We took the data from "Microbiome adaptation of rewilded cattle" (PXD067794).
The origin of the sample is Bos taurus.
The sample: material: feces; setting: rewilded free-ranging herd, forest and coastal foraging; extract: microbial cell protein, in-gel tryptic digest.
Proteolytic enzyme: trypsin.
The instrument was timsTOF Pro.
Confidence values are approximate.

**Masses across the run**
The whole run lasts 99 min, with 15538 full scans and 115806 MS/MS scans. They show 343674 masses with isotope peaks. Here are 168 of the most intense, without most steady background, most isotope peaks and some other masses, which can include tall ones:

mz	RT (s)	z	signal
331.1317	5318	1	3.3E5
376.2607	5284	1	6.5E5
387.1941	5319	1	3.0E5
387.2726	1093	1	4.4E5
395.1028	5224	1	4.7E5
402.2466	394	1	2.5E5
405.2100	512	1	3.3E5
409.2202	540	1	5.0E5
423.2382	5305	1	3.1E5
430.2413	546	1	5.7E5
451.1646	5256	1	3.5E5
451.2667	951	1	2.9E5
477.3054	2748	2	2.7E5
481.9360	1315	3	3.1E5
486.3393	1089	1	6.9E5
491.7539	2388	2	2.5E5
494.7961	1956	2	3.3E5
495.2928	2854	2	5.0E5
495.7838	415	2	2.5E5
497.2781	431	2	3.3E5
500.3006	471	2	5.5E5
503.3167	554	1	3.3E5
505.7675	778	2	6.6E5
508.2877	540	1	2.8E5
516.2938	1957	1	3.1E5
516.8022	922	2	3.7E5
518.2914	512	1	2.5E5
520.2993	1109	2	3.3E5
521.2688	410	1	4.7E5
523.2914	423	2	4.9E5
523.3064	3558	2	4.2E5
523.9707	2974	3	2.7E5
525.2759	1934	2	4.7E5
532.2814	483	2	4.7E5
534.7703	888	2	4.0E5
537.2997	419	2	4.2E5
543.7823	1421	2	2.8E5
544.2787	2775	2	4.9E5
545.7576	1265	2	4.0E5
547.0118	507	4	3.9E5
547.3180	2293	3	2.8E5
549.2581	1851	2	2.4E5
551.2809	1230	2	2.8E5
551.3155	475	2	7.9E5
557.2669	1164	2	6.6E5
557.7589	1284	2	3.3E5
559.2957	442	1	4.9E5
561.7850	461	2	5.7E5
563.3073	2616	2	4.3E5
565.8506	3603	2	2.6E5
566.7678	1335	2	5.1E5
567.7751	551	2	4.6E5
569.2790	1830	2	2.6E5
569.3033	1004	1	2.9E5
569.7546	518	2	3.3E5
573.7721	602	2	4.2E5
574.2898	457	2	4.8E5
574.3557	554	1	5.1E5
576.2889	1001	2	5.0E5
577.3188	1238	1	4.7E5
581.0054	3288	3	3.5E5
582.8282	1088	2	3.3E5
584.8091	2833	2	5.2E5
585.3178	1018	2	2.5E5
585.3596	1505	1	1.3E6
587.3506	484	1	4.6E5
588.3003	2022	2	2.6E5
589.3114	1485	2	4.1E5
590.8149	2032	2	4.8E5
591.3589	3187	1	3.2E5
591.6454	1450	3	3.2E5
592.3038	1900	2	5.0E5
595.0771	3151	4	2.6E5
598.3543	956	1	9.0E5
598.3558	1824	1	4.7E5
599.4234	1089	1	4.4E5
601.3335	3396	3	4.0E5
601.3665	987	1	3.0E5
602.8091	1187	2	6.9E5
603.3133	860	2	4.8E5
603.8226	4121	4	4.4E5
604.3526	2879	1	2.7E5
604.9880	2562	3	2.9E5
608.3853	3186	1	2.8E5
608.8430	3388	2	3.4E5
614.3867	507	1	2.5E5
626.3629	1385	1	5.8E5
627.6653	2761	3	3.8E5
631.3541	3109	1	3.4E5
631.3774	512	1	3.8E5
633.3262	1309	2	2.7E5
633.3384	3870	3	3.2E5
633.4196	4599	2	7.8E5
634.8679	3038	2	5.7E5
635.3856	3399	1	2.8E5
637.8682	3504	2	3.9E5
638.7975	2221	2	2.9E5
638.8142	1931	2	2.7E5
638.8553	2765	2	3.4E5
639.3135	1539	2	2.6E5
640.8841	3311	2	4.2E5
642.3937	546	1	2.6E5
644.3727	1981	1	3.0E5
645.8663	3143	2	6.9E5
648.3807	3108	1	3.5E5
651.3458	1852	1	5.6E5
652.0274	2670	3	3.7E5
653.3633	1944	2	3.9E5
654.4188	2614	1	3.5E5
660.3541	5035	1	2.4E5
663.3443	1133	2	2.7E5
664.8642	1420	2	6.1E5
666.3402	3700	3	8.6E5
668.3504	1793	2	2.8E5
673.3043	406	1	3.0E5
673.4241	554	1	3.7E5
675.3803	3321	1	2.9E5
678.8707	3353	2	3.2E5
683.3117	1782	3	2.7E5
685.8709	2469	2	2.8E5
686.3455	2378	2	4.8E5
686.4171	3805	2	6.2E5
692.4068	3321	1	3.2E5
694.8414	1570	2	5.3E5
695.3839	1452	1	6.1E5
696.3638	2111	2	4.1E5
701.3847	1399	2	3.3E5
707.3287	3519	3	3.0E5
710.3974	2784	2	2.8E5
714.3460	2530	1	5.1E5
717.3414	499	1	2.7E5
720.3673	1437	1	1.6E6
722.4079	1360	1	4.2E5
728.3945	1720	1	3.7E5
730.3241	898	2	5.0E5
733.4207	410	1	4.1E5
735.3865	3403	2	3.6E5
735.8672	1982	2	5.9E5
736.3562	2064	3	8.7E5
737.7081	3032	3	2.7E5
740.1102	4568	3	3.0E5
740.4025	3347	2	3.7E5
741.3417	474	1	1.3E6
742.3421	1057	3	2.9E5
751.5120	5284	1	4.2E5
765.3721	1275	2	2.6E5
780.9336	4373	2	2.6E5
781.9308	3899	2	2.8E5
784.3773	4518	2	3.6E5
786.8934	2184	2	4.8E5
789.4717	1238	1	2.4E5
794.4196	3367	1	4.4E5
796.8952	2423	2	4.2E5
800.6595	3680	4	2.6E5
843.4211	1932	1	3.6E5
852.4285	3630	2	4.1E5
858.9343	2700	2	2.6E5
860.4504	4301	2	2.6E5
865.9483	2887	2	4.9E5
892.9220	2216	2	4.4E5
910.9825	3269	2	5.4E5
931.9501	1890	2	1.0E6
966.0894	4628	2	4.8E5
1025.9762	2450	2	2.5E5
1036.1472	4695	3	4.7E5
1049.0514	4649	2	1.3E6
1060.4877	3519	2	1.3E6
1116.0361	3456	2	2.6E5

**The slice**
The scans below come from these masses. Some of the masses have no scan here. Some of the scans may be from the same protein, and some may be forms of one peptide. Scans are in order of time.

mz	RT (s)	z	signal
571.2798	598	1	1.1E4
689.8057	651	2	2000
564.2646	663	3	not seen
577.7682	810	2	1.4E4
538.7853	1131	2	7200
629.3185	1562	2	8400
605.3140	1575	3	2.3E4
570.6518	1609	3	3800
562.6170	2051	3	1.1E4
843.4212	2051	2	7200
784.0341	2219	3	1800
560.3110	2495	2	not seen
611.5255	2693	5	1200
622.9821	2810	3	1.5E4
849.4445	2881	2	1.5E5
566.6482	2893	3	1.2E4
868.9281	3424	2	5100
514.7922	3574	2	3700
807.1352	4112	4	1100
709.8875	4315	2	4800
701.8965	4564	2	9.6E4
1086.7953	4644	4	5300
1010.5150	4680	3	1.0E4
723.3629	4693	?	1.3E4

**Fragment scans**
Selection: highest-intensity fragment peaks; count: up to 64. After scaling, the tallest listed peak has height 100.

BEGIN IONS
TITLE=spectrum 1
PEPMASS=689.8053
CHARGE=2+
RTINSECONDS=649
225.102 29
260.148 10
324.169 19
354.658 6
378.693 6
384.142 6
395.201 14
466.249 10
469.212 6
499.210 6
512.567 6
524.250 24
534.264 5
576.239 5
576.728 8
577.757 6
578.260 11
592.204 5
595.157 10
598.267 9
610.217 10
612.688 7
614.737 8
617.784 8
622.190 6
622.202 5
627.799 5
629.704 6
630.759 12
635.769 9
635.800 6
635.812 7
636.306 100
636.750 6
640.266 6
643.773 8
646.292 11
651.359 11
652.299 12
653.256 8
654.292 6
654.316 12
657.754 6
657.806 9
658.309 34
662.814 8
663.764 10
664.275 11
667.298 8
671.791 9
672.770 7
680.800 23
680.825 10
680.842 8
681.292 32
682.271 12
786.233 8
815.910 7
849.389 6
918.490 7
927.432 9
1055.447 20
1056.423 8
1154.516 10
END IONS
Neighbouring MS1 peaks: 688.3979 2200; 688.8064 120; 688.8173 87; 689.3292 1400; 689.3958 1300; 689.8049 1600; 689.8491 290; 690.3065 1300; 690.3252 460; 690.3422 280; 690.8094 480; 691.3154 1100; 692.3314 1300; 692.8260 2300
Best candidate: SHVAEQEEM(ox)FR
Confidence in the match: 0.99
Peaks accounted for: {"y4": 598.267, "y8": 1055.447, "y9": 1154.516, "y9++": 577.757, "y10++": 646.292, "b2": 225.102, "b3": 324.169, "b4": 395.201, "b5": 524.250, "b6": 652.299, "y4-CH4SO": 534.264, "precursor-CH4SO++": 657.806, "precursor-H2O++": 680.800, "precursor-NH3++": 681.292}

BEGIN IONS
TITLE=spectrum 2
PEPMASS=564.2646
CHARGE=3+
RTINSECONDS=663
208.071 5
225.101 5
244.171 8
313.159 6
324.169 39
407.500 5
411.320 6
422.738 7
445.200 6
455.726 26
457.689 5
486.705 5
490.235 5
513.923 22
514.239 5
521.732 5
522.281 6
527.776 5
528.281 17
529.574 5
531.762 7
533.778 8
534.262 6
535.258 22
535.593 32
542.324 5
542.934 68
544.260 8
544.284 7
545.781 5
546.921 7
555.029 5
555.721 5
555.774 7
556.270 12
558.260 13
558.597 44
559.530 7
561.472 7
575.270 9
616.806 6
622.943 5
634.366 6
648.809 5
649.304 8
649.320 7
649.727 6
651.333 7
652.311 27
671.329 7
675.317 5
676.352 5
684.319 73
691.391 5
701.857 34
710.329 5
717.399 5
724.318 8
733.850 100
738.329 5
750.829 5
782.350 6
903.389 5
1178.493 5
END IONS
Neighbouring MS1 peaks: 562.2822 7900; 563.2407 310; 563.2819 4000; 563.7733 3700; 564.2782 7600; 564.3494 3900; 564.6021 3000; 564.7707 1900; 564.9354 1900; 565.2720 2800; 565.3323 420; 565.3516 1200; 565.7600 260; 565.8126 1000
Compared with scan 1, the neutral mass is about 312.18 Da heavier. The peaks in common include scan 1's b2, b3 and b6. Shifted by that mass, divided by the ion's charge: scan 1's y9++ to 733.850 (y12++ here).
Best candidate: SHVAEQEEM(ox)FRSPK
Confidence in the match: 0.99
Peaks accounted for: {"y5": 634.366, "y7++": 455.726, "y10++": 648.809, "y11++": 684.319, "y12++": 733.850, "y13+++": 535.258, "b2": 225.101, "b3": 324.169, "b6": 652.311, "b12++": 724.318, "y9-H2O++": 575.270, "y11-H2O++": 675.317, "y12-CH4SO++": 701.857, "precursor-CH4SO+++": 542.934, "precursor-H2O+++": 558.260, "precursor-NH3+++": 558.597, "y13+++ 13C": 535.593}

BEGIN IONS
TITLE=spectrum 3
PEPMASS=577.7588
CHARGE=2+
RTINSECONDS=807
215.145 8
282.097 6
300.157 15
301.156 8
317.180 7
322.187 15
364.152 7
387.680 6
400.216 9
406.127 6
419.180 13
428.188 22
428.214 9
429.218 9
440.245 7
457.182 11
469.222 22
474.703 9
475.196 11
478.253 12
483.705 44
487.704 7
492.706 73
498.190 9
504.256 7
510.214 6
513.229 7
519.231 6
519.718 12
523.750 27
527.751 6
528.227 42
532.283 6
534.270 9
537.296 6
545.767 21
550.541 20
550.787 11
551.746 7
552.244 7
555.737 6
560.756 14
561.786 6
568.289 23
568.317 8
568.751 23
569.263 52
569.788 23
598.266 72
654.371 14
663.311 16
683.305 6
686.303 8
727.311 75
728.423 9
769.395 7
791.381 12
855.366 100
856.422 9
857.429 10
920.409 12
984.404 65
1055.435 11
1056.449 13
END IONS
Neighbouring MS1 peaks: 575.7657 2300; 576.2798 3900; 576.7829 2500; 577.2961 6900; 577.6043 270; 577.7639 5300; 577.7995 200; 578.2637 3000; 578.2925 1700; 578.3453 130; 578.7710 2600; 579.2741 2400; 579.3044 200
Against scan 1, this peptide measures about 224.09 Da lighter. Shared peaks include that scan's y4 and y8. Moved by the same mass: that scan's b5 to 300.157 (b3 here), b6 to 428.214 (b4 here).
Best candidate: VAEQEEM(ox)FR
Confidence in the match: 0.99
Peaks accounted for: {"y2": 322.187, "y3": 469.222, "y4": 598.266, "y5": 727.311, "y5++": 364.152, "y6": 855.366, "y6++": 428.188, "y7": 984.404, "y7++": 492.706, "y8": 1055.435, "y8++": 528.227, "b3": 300.157, "b4": 428.214, "b6": 686.303, "y4-CH4SO": 534.270, "y5-CH4SO": 663.311, "y6-H2O++": 419.180, "y7-CH4SO": 920.409, "y7-H2O++": 483.705, "y8-H2O++": 519.231, "y8-NH3++": 519.718, "a4": 400.216, "precursor-H2O++": 568.751, "internal EEM(ox)": 406.127}

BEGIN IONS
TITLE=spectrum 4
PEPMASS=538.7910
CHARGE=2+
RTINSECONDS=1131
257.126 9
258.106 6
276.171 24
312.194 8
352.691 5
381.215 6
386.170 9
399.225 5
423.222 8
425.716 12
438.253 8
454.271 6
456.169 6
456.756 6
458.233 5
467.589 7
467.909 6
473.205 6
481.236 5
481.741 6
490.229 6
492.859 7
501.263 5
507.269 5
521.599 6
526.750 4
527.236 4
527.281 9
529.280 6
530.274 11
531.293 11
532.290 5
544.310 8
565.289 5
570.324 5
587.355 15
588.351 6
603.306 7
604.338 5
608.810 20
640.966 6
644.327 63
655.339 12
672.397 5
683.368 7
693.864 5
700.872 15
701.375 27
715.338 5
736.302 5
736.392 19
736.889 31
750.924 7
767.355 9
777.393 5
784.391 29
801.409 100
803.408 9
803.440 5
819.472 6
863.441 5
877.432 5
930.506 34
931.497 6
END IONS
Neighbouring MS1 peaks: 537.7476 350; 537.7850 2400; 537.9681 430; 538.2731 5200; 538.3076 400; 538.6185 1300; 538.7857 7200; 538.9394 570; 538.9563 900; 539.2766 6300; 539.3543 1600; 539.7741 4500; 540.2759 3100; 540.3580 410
Best candidate: FKPTLSQQQ
Confidence in the match: 0.95
Peaks accounted for: {"y4": 490.229, "y5": 603.306, "y7": 801.409, "b2": 276.171, "b5": 587.355, "b8": 930.506, "y2-H2O": 257.126, "y2-NH3": 258.106, "y3-NH3": 386.170, "y7-NH3": 784.391, "b5-NH3": 570.324, "precursor-NH3++": 530.274, "internal PTL": 312.194, "internal PTLS": 399.225, "internal PTLSQ": 527.281, "internal PTLSQQ": 655.339}

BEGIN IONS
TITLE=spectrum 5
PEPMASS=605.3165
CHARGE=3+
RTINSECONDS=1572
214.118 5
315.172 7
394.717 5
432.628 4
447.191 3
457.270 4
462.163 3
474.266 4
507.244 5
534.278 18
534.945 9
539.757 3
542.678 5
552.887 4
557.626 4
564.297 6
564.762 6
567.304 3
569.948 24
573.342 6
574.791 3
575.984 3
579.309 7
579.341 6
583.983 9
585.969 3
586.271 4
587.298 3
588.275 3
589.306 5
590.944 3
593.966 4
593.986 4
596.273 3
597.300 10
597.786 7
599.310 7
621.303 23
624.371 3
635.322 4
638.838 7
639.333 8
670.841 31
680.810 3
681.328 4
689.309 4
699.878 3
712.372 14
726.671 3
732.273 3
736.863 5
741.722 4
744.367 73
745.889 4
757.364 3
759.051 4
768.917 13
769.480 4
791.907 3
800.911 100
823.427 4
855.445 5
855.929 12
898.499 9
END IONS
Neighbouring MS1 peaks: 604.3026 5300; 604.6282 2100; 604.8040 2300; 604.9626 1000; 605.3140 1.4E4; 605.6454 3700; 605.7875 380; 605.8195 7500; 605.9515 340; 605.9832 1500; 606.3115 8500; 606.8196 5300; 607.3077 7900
Best candidate: NVIFVIDKSGSM(ox)M(ox)GRK
Confidence in the match: 0.90
Peaks accounted for: {"y9++": 507.244, "y10++": 564.762, "y11++": 621.303, "y12++": 670.841, "y13++": 744.367, "y14++": 800.911, "y14+++": 534.278, "b2": 214.118, "b4": 474.266, "b5": 573.342, "y11-CH4SO++": 589.306, "y12-CH4SO++": 638.838, "y13-CH4SO++": 712.372, "y14-CH4SO++": 768.917, "y14-H2O++": 791.907, "precursor-CH4SO+++": 583.983, "precursor-H2O+++": 599.310}

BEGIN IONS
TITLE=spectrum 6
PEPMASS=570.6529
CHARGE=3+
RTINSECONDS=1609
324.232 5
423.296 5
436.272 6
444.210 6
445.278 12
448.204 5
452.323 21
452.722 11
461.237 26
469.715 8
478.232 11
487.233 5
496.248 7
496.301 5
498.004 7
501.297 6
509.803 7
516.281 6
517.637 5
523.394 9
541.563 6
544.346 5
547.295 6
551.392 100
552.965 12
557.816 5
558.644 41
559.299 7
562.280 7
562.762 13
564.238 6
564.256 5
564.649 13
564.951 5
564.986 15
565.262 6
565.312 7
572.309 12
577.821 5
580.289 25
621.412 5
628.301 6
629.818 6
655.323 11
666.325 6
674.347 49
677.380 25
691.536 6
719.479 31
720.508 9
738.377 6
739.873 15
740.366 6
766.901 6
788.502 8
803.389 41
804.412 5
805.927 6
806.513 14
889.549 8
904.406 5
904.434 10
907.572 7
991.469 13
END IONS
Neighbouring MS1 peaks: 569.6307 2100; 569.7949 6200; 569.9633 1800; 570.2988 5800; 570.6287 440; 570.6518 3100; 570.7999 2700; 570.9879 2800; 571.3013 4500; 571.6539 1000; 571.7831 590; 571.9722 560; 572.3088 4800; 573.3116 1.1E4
Best candidate: KPLLVPASTENVNEAK
Confidence in the match: 0.90
Peaks accounted for: {"y4": 461.237, "y6": 674.347, "y7": 803.389, "y8": 904.434, "y8++": 452.722, "y9": 991.469, "y11++": 580.289, "y12++": 629.818, "b4": 452.323, "b5": 551.392, "b7": 719.479, "b8": 806.513, "y4-NH3": 444.210, "y9-H2O++": 487.233, "b8-H2O": 788.502, "b9-H2O": 889.549, "b9-H2O++": 445.278, "b10-H2O++": 509.803, "a5": 523.394, "precursor-H2O+++": 564.649, "internal PLLV": 423.296, "precursor-H2O+++ 13C": 564.986}

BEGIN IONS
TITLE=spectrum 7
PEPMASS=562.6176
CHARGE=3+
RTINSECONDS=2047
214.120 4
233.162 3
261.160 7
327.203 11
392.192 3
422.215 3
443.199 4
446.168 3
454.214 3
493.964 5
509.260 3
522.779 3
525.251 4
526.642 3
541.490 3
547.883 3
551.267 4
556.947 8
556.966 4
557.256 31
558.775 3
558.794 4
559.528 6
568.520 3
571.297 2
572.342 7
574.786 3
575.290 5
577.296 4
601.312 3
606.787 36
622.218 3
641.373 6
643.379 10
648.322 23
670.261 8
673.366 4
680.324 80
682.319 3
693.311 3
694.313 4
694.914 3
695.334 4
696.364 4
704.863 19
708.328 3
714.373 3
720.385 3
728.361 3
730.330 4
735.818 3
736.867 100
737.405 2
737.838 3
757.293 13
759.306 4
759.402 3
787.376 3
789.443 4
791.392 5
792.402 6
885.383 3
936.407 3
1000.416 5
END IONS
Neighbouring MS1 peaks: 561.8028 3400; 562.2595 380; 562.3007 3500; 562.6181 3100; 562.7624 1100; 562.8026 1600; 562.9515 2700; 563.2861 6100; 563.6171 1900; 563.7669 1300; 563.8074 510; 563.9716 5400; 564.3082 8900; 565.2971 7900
Compared with scan 5, this peptide measures about 128.10 Da lighter. Recurring here: scan 5's b2. Moved by the same mass, divided by the ion's charge: scan 5's y9++ to 443.199 (y8++ here), y11++ to 557.256 (y10++ here), y12++ to 606.787 (y11++ here), y13++ to 680.324 (y12++ here), y14++ to 736.867 (y13++ here).
Best candidate: NVIFVIDKSGSM(ox)M(ox)GR
Confidence in the match: 0.99
Peaks accounted for: {"y6": 670.261, "y7": 757.293, "y8": 885.383, "y8++": 443.199, "y9": 1000.416, "y10++": 557.256, "y11++": 606.787, "y12++": 680.324, "y13++": 736.867, "b2": 214.120, "b3": 327.203, "y11-CH4SO++": 574.786, "y12-CH4SO++": 648.322, "y13-CH4SO++": 704.863, "y13-NH3++": 728.361, "precursor-NH3+++": 556.947, "internal IF": 261.160, "y11-CH4SO++ 13C": 575.290}

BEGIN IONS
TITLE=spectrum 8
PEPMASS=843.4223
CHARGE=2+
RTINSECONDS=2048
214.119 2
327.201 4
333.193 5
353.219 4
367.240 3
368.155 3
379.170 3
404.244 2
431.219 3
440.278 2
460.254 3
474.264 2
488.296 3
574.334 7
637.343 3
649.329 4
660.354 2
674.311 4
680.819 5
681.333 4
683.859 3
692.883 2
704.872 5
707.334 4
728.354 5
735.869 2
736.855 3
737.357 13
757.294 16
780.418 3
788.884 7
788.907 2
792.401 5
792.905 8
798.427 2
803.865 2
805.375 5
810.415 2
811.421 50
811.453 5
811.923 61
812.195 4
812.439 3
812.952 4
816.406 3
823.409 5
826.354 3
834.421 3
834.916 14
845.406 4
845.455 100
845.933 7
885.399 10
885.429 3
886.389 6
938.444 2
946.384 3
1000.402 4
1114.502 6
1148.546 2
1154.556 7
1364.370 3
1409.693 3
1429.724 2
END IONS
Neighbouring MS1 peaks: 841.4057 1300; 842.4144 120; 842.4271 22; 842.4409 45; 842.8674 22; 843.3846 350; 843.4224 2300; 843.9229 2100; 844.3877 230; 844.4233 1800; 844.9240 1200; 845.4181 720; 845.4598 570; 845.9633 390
The same neutral mass as scan 7, in a different charge state and at about the same time. Shared peaks include scan 7's b2, b3, y7, y8, y9 and y13++.
Best candidate: NVIFVIDKSGSM(ox)M(ox)GR
Confidence in the match: 0.90
Peaks accounted for: {"y3": 379.170, "y7": 757.294, "y8": 885.399, "y9": 1000.402, "y13++": 736.855, "b2": 214.119, "b3": 327.201, "b4": 474.264, "y13-NH3++": 728.354, "precursor-H2O++": 834.421, "precursor-NH3++": 834.916}

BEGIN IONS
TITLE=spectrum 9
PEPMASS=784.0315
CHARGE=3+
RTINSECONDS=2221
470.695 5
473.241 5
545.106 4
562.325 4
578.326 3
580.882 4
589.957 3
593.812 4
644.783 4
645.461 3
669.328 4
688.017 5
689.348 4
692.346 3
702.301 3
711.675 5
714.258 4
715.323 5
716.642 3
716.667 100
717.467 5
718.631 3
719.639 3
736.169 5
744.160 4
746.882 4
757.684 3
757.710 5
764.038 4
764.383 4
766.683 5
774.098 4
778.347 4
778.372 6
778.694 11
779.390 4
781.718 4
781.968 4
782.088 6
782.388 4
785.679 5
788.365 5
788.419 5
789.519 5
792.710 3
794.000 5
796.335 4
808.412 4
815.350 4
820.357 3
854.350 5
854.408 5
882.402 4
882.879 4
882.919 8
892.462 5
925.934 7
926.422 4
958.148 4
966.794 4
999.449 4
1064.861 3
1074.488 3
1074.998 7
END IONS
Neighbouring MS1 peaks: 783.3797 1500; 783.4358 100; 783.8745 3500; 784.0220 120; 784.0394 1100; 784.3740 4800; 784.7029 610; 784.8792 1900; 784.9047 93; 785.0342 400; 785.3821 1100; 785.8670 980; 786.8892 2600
Best candidate: TTPEASGAPSSDAISRLEEEM(ox)R
Confidence in the match: 0.60
Other contenders: none of these, probability 0.40
Peaks accounted for: {"y16++": 882.402, "y17++": 925.934, "y20++": 1074.488, "y20+++": 716.667, "b8": 715.323, "precursor-NH3+++": 778.347, "y20++ 13C": 1074.998}

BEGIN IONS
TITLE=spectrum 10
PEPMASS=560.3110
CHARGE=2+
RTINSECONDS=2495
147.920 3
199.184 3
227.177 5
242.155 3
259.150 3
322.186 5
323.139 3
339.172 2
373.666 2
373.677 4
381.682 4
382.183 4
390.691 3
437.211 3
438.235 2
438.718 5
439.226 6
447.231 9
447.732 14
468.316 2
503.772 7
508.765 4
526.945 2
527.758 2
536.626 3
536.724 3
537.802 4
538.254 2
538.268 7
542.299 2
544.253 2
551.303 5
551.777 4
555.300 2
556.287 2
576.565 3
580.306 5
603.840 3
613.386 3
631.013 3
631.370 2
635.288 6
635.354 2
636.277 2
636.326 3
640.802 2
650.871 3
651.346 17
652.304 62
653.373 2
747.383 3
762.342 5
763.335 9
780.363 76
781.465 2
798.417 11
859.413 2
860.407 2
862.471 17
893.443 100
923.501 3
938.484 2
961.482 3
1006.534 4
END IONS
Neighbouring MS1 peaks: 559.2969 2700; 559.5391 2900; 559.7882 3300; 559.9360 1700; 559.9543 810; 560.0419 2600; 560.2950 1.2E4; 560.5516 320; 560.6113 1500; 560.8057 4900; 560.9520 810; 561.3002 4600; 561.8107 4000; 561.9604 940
Best candidate: LLLQNTDRF
Confidence in the match: 0.99
Peaks accounted for: {"y2": 322.186, "y3": 437.211, "y4": 538.268, "y5": 652.304, "y6": 780.363, "y6++": 390.691, "y7": 893.443, "y7++": 447.231, "y8": 1006.534, "y8++": 503.772, "b2": 227.177, "b4": 468.316, "y5-NH3": 635.288, "y6-H2O": 762.342, "y6-NH3": 763.335, "y6-H2O++": 381.682, "y7-NH3++": 438.718, "a2": 199.184, "precursor-H2O++": 551.303}

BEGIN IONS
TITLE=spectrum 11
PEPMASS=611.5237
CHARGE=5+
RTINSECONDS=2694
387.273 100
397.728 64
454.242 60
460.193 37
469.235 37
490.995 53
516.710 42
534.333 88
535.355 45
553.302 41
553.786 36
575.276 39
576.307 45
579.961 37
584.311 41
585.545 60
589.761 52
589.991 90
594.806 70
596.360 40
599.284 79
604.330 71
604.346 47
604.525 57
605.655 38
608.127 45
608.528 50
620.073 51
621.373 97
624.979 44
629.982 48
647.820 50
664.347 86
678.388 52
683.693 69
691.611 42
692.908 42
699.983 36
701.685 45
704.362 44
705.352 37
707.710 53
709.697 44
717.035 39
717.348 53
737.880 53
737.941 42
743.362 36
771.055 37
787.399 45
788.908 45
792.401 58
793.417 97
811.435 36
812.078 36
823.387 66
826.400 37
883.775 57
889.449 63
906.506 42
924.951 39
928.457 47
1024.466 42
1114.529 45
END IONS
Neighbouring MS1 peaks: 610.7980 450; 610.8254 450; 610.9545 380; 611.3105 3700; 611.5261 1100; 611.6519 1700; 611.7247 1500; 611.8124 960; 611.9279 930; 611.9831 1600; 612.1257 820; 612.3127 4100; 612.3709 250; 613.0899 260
Best candidate: FKPTLSQQQ(deam)KYPEKQDTVIDGSFIVR
Confidence in the match: 0.20
Other contenders: FKPTLSQ(deam)QQKYPEKQDTVIDGSFIVR, probability 0.20; FKPTLSQ(deam)QQKYPEKQDTVLDGSFIVR, probability 0.20; FKPTLSQQ(deam)QKYPEKQDTVIDGSFIVR, probability 0.15; none of these, probability 0.25
Peaks accounted for, taking the likeliest candidate: {"y3": 387.273, "y4": 534.333, "y5": 621.373, "y6": 678.388, "y7": 793.417, "y8": 906.506, "b13++": 788.908, "b17+++": 683.693, "y5-NH3": 604.346, "precursor-NH3^5": 608.127}

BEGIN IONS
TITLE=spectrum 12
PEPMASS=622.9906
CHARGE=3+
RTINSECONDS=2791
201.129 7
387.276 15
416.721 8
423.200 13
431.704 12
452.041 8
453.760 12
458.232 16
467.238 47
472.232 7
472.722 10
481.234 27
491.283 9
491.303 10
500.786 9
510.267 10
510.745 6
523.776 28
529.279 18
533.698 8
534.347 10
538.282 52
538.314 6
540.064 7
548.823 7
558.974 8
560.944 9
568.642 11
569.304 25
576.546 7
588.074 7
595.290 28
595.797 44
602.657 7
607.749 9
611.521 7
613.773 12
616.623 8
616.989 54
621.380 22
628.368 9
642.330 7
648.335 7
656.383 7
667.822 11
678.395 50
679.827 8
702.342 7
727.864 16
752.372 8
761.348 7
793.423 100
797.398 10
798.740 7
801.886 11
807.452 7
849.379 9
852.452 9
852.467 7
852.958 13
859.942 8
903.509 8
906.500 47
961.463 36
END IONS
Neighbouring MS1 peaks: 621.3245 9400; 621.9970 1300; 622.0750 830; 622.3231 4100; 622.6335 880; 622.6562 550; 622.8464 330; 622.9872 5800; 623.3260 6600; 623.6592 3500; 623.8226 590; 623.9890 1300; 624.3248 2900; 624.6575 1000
Best candidate: YPEKQDTVIDGSFIVR
Confidence in the match: 0.50
Other contenders: YPEKQDTVLDGSFIVR, probability 0.50
The sequence fits with Ile and with Leu.
Peaks accounted for, taking the likeliest candidate: {"y3": 387.276, "y4": 534.347, "y5": 621.380, "y6": 678.395, "y7": 793.423, "y8": 906.500, "y8++": 453.760, "y15++": 852.452, "y15+++": 568.642, "b6": 761.348, "b7++": 431.704, "b8": 961.463, "b8++": 481.234, "b10++": 595.290, "b14++": 797.398, "b8-H2O++": 472.232, "b8-NH3++": 472.722, "precursor-H2O+++": 616.989, "y15++ 13C": 852.958}

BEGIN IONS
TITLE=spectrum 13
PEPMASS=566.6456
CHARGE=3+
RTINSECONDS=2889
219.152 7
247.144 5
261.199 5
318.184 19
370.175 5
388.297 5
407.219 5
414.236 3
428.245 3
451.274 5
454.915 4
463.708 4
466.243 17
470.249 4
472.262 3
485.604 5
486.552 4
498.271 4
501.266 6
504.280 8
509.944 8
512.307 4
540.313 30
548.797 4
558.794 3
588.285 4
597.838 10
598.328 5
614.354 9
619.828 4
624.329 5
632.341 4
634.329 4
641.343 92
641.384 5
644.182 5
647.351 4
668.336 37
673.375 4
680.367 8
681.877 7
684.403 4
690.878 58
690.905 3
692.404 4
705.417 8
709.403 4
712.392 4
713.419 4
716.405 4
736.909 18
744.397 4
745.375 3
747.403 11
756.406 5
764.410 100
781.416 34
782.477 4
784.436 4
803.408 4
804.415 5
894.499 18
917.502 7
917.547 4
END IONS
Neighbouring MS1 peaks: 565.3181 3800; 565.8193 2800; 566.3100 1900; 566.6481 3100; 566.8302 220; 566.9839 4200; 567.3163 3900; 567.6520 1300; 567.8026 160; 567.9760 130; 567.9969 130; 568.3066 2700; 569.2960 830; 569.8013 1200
Best candidate: AVFVSDGKILTTGFSR
Confidence in the match: 0.99
Peaks accounted for: {"y4": 466.243, "y6": 668.336, "y7": 781.416, "y8": 894.499, "y10++": 540.313, "y11++": 597.838, "y12++": 641.343, "y13++": 690.878, "y14++": 764.410, "y14+++": 509.944, "b3": 318.184, "b5": 504.280, "b8": 804.415, "b9": 917.502, "y12-H2O++": 632.341, "y13-H2O++": 681.877, "internal VF": 247.144, "internal DGKI": 414.236}

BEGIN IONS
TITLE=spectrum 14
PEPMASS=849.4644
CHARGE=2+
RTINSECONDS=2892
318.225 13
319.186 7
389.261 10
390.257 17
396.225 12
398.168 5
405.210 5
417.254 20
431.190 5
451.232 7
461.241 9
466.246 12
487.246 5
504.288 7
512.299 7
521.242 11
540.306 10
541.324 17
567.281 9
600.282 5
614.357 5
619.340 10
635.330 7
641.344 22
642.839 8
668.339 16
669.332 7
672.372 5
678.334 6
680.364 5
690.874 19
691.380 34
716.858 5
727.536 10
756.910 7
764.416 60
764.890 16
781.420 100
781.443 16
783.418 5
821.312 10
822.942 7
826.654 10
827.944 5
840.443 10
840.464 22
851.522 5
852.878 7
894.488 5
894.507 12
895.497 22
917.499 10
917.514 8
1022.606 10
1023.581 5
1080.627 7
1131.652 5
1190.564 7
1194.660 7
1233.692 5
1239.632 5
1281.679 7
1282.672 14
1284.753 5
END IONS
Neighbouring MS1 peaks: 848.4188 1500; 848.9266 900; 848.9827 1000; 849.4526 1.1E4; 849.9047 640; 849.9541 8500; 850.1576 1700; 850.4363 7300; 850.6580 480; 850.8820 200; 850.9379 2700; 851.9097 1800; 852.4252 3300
Same neutral mass as scan 13, in a different charge state and at about the same time. The peaks in common include scan 13's y4, y6, y7, y8, y10++, y12++, y13++ and y14++.
Best candidate: AVFVSDGKILTTGFSR
Confidence in the match: 0.99
Peaks accounted for: {"y4": 466.246, "y5": 567.281, "y6": 668.339, "y7": 781.420, "y8": 894.507, "y9": 1022.606, "y10++": 540.306, "y11": 1194.660, "y12": 1281.679, "y12++": 641.344, "y13++": 690.874, "y14++": 764.416, "b4": 417.254, "b5": 504.288, "b9": 917.514, "b11": 1131.652, "precursor-H2O++": 840.464}

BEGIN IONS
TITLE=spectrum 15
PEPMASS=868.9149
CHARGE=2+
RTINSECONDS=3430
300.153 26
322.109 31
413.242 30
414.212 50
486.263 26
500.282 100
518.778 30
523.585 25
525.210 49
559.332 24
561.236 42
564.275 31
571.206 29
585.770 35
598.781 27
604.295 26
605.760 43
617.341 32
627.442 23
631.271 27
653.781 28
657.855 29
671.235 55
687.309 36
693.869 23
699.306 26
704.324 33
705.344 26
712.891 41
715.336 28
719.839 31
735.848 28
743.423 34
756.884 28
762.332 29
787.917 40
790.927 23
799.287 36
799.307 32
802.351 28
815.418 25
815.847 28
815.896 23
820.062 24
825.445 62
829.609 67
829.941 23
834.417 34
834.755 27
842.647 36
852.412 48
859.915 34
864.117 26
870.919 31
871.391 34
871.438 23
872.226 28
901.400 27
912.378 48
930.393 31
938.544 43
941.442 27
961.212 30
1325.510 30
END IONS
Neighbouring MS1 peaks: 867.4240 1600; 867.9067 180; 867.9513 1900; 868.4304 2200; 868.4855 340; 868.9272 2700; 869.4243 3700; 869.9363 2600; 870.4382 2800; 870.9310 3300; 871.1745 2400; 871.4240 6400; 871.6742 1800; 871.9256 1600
Best candidate: unassigned

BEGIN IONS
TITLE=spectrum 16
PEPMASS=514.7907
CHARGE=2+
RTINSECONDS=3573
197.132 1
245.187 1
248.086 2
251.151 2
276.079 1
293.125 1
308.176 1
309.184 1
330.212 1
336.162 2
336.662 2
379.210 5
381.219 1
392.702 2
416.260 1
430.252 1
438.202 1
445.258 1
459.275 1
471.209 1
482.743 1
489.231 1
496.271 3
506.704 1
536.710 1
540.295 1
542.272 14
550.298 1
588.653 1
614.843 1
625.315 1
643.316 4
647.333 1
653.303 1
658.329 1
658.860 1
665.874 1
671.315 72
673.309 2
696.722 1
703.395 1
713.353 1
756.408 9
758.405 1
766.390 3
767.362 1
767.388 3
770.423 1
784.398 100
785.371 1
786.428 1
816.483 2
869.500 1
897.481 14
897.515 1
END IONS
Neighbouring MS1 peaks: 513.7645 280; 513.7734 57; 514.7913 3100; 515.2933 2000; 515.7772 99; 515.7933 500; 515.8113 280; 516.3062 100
Best candidate: HLGAYELLL
Confidence in the match: 0.99
Peaks accounted for: {"y2": 245.187, "b2": 251.151, "b3": 308.176, "b4": 379.210, "b5": 542.272, "b6": 671.315, "b6++": 336.162, "b7": 784.398, "b7++": 392.702, "b8": 897.481, "y6-H2O": 703.395, "b6-H2O": 653.303, "b7-H2O": 766.390, "a7": 756.408}

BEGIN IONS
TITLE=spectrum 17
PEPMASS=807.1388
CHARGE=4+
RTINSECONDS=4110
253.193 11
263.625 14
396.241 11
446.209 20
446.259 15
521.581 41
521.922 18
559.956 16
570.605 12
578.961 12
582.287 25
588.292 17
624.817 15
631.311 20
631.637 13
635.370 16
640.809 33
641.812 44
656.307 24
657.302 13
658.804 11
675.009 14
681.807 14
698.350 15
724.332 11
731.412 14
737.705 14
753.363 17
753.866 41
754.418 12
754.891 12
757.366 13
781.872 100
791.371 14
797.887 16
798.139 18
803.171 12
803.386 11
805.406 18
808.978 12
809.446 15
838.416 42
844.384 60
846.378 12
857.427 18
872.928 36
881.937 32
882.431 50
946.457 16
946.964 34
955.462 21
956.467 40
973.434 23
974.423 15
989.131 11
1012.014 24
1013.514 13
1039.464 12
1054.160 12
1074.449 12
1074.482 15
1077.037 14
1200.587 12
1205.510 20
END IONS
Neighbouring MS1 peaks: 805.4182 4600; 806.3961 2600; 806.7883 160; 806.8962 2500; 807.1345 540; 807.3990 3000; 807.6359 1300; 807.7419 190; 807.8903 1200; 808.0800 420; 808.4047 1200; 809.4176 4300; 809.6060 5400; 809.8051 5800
Best candidate: HLQM(ox)DIHIFEPQGISFLETESTFM(ox)TNK
Confidence in the match: 0.99
Peaks accounted for: {"y5": 656.307, "y6": 757.366, "y7": 844.384, "y8": 973.434, "y9": 1074.482, "y11++": 658.804, "b4++": 263.625, "b7++": 446.209, "b10++": 640.809, "b12++": 753.363, "b13++": 781.872, "b13+++": 521.581, "b14++": 838.416, "b15++": 881.937, "b15+++": 588.292, "b16++": 955.462, "b17++": 1012.014, "b17+++": 675.009, "b22+++": 857.427, "b25+++": 989.131, "b15-H2O++": 872.928, "b16-H2O++": 946.457, "b16-NH3++": 946.964, "b15++ 13C": 882.431}

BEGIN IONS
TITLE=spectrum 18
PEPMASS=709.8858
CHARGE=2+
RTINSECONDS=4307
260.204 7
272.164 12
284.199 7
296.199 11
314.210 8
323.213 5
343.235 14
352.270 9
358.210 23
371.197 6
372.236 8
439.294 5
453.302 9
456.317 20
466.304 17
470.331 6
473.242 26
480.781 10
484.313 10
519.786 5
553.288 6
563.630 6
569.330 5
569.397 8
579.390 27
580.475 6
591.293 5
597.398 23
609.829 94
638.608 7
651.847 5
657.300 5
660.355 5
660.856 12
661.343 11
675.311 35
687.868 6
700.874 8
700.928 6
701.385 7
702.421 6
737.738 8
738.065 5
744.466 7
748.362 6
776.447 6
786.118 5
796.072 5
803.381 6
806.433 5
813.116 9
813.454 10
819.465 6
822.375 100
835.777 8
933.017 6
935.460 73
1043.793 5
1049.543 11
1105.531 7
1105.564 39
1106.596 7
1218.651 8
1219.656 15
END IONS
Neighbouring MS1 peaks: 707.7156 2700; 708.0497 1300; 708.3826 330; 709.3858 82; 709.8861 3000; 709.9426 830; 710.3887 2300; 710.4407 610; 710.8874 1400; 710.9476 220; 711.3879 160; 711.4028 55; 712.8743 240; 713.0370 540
Best candidate: VTIGLLFW(ox)DGPGK
Confidence in the match: 0.75
Other contenders: none of these, probability 0.25
Peaks accounted for: {"y4": 358.210, "y6": 675.311, "y7": 822.375, "y8": 935.460, "y10": 1105.564, "y10++": 553.288, "y11": 1218.651, "y11++": 609.829, "y12++": 660.355, "b3": 314.210, "b5": 484.313, "b6": 597.398, "b7": 744.466, "y6-H2O": 657.300, "y12-NH3++": 651.847, "b3-H2O": 296.199, "b5-H2O": 466.304, "b6-H2O": 579.390, "a5": 456.317, "internal IGL": 284.199}

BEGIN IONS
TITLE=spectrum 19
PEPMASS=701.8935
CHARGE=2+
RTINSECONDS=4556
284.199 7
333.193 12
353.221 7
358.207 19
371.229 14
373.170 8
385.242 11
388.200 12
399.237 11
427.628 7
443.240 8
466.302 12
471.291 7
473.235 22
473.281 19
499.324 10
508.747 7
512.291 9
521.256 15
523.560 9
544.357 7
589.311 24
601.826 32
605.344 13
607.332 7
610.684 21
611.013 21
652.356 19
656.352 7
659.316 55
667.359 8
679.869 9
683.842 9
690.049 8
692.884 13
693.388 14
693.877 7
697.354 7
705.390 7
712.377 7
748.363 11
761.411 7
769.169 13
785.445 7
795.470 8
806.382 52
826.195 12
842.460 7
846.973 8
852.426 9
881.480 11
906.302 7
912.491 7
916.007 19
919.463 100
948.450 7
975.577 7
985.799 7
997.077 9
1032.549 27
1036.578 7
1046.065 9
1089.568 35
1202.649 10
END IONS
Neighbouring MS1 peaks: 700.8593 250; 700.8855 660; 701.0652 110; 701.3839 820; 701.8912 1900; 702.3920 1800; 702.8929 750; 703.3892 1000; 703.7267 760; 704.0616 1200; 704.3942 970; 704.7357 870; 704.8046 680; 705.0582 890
Best candidate: VTIGLLFWDGPGK
Confidence in the match: 0.99
Peaks accounted for: {"y4": 358.207, "y5": 473.235, "y6": 659.316, "y7": 806.382, "y8": 919.463, "y9": 1032.549, "y10": 1089.568, "y11": 1202.649, "y11++": 601.826, "y12++": 652.356, "b4": 371.229, "b4-H2O": 353.221, "b5-H2O": 466.302, "precursor-H2O++": 692.884, "internal IGL": 284.199, "internal TIGL": 385.242, "precursor-H2O++ 13C": 693.388}

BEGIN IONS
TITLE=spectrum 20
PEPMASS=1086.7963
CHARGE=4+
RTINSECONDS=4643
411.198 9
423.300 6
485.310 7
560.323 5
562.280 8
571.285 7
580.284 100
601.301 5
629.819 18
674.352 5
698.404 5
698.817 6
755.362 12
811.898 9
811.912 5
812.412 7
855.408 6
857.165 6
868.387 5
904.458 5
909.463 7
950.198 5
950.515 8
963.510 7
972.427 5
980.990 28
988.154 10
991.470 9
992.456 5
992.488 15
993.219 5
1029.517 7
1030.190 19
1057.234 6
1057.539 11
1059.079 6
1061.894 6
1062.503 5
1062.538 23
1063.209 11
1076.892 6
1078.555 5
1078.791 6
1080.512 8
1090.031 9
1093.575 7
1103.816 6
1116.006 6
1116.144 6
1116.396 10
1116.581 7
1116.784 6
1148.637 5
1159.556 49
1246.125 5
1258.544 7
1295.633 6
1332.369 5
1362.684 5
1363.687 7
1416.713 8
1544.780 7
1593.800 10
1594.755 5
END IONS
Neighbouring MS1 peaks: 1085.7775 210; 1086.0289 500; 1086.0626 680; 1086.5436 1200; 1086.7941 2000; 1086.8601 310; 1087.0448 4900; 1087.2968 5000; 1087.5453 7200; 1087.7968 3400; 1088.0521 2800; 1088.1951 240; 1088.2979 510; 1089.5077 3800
Best candidate: ILDDLSPHDQFDLISFSSEATTW(ox)KPLLVPASTENVNEAK
Confidence in the match: 0.30
Other contenders: none of these, probability 0.70
Peaks accounted for: {"y6": 674.352, "y9": 991.470, "y10": 1062.503, "y11": 1159.556, "y11++": 580.284, "y12++": 629.819, "b12++": 698.817, "b13++": 755.362, "b14++": 811.912, "b19++": 1080.512, "b27+++": 1029.517, "b28+++": 1062.538, "y11-H2O++": 571.285, "internal PLLV": 423.300, "b14++ 13C": 812.412}

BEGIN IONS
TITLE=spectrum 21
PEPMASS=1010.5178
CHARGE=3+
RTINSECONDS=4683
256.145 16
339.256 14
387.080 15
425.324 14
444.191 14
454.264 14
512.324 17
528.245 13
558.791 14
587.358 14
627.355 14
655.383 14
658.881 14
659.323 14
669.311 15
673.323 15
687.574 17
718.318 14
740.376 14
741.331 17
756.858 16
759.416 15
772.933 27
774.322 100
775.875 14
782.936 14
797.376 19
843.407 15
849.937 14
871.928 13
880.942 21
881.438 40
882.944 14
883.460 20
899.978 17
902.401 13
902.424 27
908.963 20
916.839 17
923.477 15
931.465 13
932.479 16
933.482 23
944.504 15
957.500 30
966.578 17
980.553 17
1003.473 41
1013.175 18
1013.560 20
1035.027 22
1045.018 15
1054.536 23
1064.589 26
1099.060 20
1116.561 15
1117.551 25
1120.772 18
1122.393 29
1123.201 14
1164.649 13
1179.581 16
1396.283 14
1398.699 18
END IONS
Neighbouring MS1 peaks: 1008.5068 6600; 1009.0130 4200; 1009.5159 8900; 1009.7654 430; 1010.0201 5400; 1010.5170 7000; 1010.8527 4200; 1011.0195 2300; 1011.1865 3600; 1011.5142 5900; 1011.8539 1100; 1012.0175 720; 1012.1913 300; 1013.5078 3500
Best candidate: ALSLSLSYSFVTPLTSM(ox)VITKPEGQEQS
Confidence in the match: 0.85
Other contenders: none of these, probability 0.15
Peaks accounted for: {"y7": 774.322, "y8": 902.424, "y9": 1003.473, "y10": 1116.561, "y14++": 775.875, "y16++": 880.942, "y17++": 931.465, "y19++": 1054.536, "y21++": 1179.581, "y12-NH3++": 673.323, "b5-H2O": 454.264, "y16++ 13C": 881.438}

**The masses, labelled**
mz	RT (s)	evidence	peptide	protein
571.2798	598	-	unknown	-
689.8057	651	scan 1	SHVAEQEEM(ox)FR	ITIH4
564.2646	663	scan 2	SHVAEQEEM(ox)FRSPK	ITIH4
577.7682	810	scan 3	VAEQEEM(ox)FR	ITIH4
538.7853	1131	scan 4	FKPTLSQQQ	ITIH4
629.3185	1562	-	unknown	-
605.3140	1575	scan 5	NVIFVIDKSGSM(ox)M(ox)GRK	ITIH4
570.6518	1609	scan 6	KPLLVPASTENVNEAK	ITIH4
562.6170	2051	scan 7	NVIFVIDKSGSM(ox)M(ox)GR	ITIH4
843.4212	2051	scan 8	NVIFVIDKSGSM(ox)M(ox)GR	ITIH4
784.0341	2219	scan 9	TTPEASGAPSSDAISRLEEEM(ox)R (uncertain)	CORO1A, if the peptide is right
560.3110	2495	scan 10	LLLQNTDRF	ITIH4
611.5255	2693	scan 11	FKPTLSQQQ(deam)KYPEKQDTVIDGSFIVR (only a guess)	ITIH4, if the peptide is right
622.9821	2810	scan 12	YPEKQDTVIDGSFIVR (I or L uncertain)	ITIH4
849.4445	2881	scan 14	AVFVSDGKILTTGFSR	CORO1A
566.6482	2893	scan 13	AVFVSDGKILTTGFSR	CORO1A
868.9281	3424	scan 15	unknown	-
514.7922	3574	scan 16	HLGAYELLL	ITIH4
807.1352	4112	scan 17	HLQM(ox)DIHIFEPQGISFLETESTFM(ox)TNK	ITIH4
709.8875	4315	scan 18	VTIGLLFW(ox)DGPGK (uncertain)	ITIH4, if the peptide is right
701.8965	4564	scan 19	VTIGLLFWDGPGK	ITIH4
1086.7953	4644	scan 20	ILDDLSPHDQFDLISFSSEATTW(ox)KPLLVPASTENVNEAK (only a guess)	ITIH4, if the peptide is right
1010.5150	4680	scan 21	ALSLSLSYSFVTPLTSM(ox)VITKPEGQEQS	ITIH4
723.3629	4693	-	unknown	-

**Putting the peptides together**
- Scans 1, 2, 3, 4, 5, 6, 7, 8, 10, 12, 16, 17, 19 and 21: 13 peptides of Inter-alpha-trypsin inhibitor heavy chain H4 (ITIH4, Q3T052). These scans cover residues 154-162, 172-198, 216-224, 226-241, 275-290, 324-339, 525-538, 576-603, 829-841 and 845-853 of its 916 residues. Scans 11, 18 and 20 may belong here too.